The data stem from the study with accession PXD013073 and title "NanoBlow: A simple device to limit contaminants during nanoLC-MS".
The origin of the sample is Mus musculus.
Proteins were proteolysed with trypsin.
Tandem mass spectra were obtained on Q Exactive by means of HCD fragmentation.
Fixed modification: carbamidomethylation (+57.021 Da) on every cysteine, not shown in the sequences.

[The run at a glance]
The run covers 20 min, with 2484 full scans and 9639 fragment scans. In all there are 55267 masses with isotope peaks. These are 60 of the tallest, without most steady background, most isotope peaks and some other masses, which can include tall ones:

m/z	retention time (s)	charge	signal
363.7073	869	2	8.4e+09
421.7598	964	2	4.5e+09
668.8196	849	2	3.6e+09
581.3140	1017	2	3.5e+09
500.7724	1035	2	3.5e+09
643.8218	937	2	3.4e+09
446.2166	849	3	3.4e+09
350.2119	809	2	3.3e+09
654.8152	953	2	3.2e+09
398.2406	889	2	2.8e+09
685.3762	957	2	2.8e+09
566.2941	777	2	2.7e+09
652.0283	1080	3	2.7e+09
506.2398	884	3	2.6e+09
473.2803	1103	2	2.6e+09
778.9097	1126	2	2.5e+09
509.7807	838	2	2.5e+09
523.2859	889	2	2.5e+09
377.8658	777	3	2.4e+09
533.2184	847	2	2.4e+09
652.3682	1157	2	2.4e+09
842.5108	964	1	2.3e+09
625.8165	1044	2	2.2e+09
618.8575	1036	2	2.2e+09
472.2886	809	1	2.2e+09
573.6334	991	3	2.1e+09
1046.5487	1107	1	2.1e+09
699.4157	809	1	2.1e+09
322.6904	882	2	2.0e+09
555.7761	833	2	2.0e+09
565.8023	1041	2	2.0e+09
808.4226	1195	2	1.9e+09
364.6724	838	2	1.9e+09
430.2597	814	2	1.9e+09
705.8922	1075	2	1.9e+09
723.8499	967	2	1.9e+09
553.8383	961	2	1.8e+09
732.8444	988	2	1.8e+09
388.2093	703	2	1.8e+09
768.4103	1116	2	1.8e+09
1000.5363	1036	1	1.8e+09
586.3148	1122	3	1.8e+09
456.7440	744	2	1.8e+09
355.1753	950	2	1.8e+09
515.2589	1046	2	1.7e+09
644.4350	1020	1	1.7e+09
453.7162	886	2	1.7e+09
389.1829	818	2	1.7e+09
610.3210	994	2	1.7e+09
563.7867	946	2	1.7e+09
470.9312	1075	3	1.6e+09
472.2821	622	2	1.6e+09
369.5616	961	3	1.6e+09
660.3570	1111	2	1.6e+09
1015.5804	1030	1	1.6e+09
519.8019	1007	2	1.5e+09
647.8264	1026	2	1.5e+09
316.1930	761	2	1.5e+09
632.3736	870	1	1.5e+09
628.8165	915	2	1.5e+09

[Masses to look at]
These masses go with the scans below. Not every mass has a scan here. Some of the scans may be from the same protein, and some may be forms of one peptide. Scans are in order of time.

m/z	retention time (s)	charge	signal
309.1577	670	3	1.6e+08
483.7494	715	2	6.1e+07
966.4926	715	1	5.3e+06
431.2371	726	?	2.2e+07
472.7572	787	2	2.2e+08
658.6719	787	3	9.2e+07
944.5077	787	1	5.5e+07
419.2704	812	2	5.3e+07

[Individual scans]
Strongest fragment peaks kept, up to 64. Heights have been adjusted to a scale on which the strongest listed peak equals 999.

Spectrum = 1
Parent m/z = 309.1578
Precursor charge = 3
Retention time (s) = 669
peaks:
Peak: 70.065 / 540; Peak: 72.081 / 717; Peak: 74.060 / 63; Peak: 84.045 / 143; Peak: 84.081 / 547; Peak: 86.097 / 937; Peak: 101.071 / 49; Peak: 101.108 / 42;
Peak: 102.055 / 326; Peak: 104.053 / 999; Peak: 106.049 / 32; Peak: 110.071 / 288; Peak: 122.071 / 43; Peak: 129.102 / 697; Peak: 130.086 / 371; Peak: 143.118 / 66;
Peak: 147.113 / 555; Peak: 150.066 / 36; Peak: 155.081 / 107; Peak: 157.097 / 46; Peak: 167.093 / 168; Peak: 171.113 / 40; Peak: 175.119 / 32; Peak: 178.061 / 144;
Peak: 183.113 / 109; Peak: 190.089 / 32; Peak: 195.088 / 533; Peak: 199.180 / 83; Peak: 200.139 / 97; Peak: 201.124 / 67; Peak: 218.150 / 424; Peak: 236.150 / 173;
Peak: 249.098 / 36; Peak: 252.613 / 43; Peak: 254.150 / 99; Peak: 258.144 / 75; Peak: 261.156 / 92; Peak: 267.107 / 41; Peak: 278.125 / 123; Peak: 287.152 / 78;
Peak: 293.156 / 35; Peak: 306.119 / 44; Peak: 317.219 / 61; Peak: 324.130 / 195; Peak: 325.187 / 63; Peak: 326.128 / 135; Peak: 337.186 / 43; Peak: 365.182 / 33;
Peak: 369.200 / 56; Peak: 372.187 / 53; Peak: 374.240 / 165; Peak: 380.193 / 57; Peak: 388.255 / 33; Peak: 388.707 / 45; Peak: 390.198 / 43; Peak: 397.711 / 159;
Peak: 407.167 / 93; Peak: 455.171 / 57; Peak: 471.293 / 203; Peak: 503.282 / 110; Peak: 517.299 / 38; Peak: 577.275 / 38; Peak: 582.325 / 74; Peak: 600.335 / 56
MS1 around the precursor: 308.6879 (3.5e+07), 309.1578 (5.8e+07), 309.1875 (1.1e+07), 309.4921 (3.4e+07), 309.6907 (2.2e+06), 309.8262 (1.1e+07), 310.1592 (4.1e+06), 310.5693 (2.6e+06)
Proposed peptides: {"MGHEPGVAK": 0.99}
Peak identities: y1 = 147.113, y1++ = 74.060, y2 = 218.150, y3 = 317.219, y4 = 374.240, y5 = 471.293, y5++ = 236.150, y6 = 600.335, y7++ = 369.200, y8++ = 397.711, b3 = 326.128, b4 = 455.171, y1-H2O = 129.102, y1-NH3 = 130.086, y2-H2O = 200.139, y2-NH3 = 201.124, y6-H2O = 582.325, y8-H2O++ = 388.707, int VA-CO = 143.118, int PG = 155.081, int GV = 157.097, int GH-CO = 167.093, int VA = 171.113, int GH = 195.088, int HE-H2O = 249.098, int PGV = 254.150, int HE = 267.107, int GHE-H2O = 306.119, int GHE = 324.130, int PGVA = 325.187, immonium P = 70.065, immonium V = 72.081, immonium E-H2O = 84.045, immonium K-NH3 = 84.081, immonium K = 101.108, immonium E = 102.055, immonium M = 104.053, immonium H = 110.071

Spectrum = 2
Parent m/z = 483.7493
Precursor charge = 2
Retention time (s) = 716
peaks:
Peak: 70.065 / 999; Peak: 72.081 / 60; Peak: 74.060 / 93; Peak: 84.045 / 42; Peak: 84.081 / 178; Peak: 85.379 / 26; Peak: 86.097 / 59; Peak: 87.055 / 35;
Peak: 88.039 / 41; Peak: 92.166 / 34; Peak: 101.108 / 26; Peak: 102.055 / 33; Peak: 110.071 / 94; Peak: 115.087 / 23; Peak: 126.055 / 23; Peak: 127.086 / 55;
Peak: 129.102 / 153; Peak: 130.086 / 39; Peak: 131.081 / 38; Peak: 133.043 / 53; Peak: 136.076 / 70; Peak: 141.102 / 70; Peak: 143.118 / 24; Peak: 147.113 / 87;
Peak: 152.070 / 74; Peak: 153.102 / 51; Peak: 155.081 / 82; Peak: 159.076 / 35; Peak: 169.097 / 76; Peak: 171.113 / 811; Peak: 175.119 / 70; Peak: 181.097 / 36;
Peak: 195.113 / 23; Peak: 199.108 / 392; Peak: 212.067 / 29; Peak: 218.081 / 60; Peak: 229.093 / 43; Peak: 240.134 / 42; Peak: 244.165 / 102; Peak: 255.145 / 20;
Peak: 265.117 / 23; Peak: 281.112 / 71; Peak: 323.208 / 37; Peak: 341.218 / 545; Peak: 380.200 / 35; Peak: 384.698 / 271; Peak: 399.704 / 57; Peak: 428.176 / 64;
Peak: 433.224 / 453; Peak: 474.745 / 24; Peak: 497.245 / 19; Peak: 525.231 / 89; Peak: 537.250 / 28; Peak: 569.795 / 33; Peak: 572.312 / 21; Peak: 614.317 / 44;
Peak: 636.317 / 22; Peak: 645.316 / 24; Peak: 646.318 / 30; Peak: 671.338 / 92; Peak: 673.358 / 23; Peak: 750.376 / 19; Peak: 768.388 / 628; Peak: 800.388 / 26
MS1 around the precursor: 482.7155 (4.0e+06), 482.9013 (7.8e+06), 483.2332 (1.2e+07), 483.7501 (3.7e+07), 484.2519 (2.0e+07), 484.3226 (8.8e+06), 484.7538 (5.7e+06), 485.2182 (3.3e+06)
Proposed peptides: {"TPPGSGEPPK": 0.99}
Peak identities: y1 = 147.113, y2 = 244.165, y3 = 341.218, y6 = 614.317, y7 = 671.338, y8 = 768.388, y8++ = 384.698, y9++ = 433.224, b2 = 199.108, y1-H2O = 129.102, y1-NH3 = 130.086, y3-H2O = 323.208, y8-H2O = 750.376, b2-H2O = 181.097, a1 = 74.060, a2 = 171.113, parent-H2O++ = 474.745, int PG-CO = 127.086, int PG = 155.081, int PP = 195.113, int PGSGE = 428.176, int PPGSGE = 525.231, immonium P = 70.065, immonium E-H2O = 84.045, immonium K-NH3 = 84.081, immonium K = 101.108, immonium E = 102.055

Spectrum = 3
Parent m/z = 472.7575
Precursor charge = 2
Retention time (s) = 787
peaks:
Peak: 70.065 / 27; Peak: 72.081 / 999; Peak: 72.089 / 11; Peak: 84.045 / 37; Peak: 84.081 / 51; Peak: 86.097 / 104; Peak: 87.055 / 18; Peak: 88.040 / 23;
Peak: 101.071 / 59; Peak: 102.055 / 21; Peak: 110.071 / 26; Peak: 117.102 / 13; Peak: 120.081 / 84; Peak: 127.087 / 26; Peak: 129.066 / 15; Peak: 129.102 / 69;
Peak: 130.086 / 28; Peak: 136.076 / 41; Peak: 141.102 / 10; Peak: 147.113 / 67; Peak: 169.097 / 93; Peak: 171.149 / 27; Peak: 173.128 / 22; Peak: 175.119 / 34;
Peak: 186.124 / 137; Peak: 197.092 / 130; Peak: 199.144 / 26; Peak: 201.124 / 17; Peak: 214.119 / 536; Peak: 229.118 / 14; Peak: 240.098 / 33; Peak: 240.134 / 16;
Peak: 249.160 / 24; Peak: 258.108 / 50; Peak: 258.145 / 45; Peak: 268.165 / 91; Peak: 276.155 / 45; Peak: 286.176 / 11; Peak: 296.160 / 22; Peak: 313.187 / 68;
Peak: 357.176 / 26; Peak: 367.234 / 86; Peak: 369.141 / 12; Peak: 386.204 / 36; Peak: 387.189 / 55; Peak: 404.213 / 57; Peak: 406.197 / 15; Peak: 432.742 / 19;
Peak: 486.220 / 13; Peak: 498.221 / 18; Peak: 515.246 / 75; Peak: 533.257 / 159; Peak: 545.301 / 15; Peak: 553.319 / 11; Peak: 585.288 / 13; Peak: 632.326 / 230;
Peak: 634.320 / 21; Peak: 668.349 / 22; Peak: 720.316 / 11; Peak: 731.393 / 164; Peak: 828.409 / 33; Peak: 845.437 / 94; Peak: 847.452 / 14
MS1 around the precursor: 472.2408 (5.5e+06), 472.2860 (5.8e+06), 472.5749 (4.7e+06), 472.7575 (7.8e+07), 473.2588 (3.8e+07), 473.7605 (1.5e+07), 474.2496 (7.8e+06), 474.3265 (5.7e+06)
Proposed peptides: {"VNVVEQEK": 0.99}
Peak identities: y1 = 147.113, y2 = 276.155, y3 = 404.213, y4 = 533.257, y5 = 632.326, y6 = 731.393, y7 = 845.437, b2 = 214.119, b3 = 313.187, y1-H2O = 129.102, y1-NH3 = 130.086, y2-H2O = 258.145, y3-H2O = 386.204, y3-NH3 = 387.189, y4-H2O = 515.246, y7-NH3 = 828.409, b2-NH3 = 197.092, b3-NH3 = 296.160, a2 = 186.124, int VV-CO = 171.149, int VV = 199.144, int VE-CO = 201.124, int VE = 229.118, int EQ-H2O = 240.098, int EQ = 258.108, int VEQ = 357.176, int VEQE = 486.220, immonium V = 72.081, immonium E-H2O = 84.045, immonium K-NH3 = 84.081, immonium N = 87.055, immonium Q = 101.071, immonium E = 102.055

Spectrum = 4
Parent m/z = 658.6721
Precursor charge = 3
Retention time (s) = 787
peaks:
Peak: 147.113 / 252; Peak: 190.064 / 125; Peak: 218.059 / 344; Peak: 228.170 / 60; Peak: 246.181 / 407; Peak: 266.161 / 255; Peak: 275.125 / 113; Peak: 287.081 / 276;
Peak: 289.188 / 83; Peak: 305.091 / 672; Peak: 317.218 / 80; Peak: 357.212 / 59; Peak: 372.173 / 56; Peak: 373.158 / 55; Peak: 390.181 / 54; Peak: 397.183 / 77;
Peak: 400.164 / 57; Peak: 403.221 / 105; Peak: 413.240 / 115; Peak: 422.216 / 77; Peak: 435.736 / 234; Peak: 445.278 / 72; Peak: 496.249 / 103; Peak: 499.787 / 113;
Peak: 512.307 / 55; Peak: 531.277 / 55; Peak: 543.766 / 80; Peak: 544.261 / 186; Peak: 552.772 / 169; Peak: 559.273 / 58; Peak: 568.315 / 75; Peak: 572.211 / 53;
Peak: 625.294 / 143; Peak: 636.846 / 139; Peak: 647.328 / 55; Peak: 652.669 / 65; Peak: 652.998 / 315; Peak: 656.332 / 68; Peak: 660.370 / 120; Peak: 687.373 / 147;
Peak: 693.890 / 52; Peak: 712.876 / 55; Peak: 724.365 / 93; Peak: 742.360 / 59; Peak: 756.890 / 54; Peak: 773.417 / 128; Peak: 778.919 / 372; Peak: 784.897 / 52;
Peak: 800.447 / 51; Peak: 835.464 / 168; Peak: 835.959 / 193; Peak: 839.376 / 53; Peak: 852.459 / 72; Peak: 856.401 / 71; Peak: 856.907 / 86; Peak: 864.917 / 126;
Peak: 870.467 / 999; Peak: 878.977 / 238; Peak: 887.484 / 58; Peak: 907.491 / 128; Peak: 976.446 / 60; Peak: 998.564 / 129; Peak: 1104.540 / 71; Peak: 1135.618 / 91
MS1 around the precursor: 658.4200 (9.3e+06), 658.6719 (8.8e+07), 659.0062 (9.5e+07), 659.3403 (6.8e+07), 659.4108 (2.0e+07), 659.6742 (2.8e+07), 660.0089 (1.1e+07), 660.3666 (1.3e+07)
Proposed peptides: {"CGSLGNIHHKPGGGQVEVK": 0.99}
Peak identities: y1 = 147.113, y2 = 246.181, y8 = 773.417, y9 = 870.467, y9++ = 435.736, y10 = 998.564, y10++ = 499.787, y11 = 1135.618, y11++ = 568.315, y12++ = 636.846, y15++ = 778.919, y16++ = 835.464, y17++ = 878.977, y18++ = 907.491, b2 = 218.059, b3 = 305.091, b8 = 839.376, b9 = 976.446, b10 = 1104.540, b10++ = 552.772, b17++ = 864.917, y2-H2O = 228.170, y3-H2O = 357.212, y9-H2O = 852.459, b3-H2O = 287.081, b4-H2O = 400.164, b6-NH3 = 572.211, b10-H2O++ = 543.766, b10-NH3++ = 544.261, b17-NH3++ = 856.401, a2 = 190.064, parent-H2O+++ = 652.669, parent-NH3+++ = 652.998, int HK = 266.161, int HH = 275.125, int PGGGQ = 397.183, int HHK = 403.221, int GNIH = 422.216, int PGGGQV = 496.249, y16++ M+1 = 835.959, b17-NH3++ M+1 = 856.907

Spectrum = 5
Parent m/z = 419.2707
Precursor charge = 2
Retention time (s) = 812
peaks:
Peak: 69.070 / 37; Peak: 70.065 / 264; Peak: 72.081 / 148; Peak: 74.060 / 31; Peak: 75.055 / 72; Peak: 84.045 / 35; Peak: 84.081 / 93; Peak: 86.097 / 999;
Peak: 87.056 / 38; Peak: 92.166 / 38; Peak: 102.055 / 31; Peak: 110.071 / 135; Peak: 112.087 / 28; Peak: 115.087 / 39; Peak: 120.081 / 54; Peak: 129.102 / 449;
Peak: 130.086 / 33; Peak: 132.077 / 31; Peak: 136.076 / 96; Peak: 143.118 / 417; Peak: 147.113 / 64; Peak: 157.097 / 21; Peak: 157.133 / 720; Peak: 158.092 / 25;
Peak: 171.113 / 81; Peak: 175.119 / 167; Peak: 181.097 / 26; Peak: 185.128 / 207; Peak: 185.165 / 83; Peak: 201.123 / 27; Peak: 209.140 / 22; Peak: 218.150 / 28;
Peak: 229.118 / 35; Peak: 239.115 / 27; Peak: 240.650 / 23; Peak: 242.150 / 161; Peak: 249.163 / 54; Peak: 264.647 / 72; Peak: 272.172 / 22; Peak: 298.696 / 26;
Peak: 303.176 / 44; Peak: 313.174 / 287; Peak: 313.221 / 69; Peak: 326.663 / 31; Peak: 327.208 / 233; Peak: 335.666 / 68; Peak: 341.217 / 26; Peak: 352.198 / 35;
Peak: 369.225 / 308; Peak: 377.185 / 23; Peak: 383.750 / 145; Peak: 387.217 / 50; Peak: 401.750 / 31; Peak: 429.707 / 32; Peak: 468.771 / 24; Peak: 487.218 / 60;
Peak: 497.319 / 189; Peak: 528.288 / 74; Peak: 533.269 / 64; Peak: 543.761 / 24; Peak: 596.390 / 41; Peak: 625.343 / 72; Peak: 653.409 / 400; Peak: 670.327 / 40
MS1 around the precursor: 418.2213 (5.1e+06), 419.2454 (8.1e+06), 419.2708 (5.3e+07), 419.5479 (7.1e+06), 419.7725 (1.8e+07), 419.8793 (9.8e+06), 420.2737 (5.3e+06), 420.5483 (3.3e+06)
Proposed peptides: {"AIGVKPPR": 0.99}
Peak identities: y1 = 175.119, y2 = 272.172, y3 = 369.225, y4 = 497.319, y4++ = 249.163, y5 = 596.390, y5++ = 298.696, y6 = 653.409, y6++ = 327.208, y7++ = 383.750, b2 = 185.128, b3 = 242.150, b4 = 341.217, y1-NH3 = 158.092, y3-NH3 = 352.198, y4-NH3++ = 240.650, a2 = 157.133, a4 = 313.221, int GV-CO = 129.102, int IG-CO = 143.118, int GV = 157.097, int IG = 171.113, immonium P = 70.065, immonium V = 72.081, immonium K-NH3 = 84.081, immonium L/I = 86.097, immonium R-NH3 = 112.087

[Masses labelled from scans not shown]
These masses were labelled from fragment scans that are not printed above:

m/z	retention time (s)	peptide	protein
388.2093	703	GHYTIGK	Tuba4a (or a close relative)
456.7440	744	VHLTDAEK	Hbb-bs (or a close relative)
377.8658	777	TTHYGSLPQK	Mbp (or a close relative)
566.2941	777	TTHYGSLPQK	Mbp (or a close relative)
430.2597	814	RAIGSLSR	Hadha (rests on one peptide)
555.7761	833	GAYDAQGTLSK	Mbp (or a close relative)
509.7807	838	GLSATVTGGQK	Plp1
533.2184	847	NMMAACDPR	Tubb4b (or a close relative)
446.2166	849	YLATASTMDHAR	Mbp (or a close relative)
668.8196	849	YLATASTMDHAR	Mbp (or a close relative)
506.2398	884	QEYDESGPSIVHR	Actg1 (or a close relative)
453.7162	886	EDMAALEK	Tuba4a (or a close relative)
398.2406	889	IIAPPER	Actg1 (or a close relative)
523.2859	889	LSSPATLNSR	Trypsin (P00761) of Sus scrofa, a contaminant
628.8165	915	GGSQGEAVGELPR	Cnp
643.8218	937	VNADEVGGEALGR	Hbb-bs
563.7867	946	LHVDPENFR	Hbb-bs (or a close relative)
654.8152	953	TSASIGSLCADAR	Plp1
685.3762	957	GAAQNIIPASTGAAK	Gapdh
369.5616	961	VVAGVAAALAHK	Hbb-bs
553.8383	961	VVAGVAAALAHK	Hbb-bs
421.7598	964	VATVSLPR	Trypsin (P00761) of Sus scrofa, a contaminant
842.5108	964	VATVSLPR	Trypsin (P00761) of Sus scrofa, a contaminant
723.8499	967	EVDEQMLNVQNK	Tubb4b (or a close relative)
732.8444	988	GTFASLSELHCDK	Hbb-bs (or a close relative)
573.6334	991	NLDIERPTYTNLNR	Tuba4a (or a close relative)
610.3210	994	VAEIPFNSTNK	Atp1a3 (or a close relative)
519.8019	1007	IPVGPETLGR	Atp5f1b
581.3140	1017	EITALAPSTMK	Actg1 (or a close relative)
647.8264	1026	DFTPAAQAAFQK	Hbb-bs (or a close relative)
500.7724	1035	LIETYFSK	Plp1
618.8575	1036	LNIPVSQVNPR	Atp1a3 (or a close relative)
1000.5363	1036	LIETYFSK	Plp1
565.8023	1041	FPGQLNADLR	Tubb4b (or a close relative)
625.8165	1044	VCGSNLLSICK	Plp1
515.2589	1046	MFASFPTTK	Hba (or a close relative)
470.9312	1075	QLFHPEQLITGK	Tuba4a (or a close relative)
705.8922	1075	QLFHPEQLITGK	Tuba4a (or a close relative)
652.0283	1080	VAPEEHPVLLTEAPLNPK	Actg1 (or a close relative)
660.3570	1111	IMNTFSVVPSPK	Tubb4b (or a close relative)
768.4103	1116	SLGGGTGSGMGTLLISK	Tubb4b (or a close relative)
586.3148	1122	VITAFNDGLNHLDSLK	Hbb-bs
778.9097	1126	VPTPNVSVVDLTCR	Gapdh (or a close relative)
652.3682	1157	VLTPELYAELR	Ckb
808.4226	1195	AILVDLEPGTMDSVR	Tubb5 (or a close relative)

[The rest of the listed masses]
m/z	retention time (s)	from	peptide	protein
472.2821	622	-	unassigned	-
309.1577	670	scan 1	MGHEPGVAK	Cldn11
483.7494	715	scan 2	TPPGSGEPPK	Mapt
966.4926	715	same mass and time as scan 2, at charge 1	TPPGSGEPPK	Mapt
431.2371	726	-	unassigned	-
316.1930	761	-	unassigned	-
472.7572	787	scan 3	VNVVEQEK	Eno1
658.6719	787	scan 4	CGSLGNIHHKPGGGQVEVK	Mapt
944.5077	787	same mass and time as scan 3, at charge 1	VNVVEQEK	Eno1
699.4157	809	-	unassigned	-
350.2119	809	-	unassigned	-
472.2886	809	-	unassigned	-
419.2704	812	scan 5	AIGVKPPR	Vcp
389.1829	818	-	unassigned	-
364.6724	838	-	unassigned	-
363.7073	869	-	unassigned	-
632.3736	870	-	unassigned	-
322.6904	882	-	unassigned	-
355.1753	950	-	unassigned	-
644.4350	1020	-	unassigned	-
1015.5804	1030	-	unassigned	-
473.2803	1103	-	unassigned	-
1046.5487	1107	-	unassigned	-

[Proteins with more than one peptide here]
- Scans 2 and 4: 2 peptides of Microtubule-associated protein tau (Mapt, P10637). These scans cover residues 473-482 and 614-632 of its 733 residues.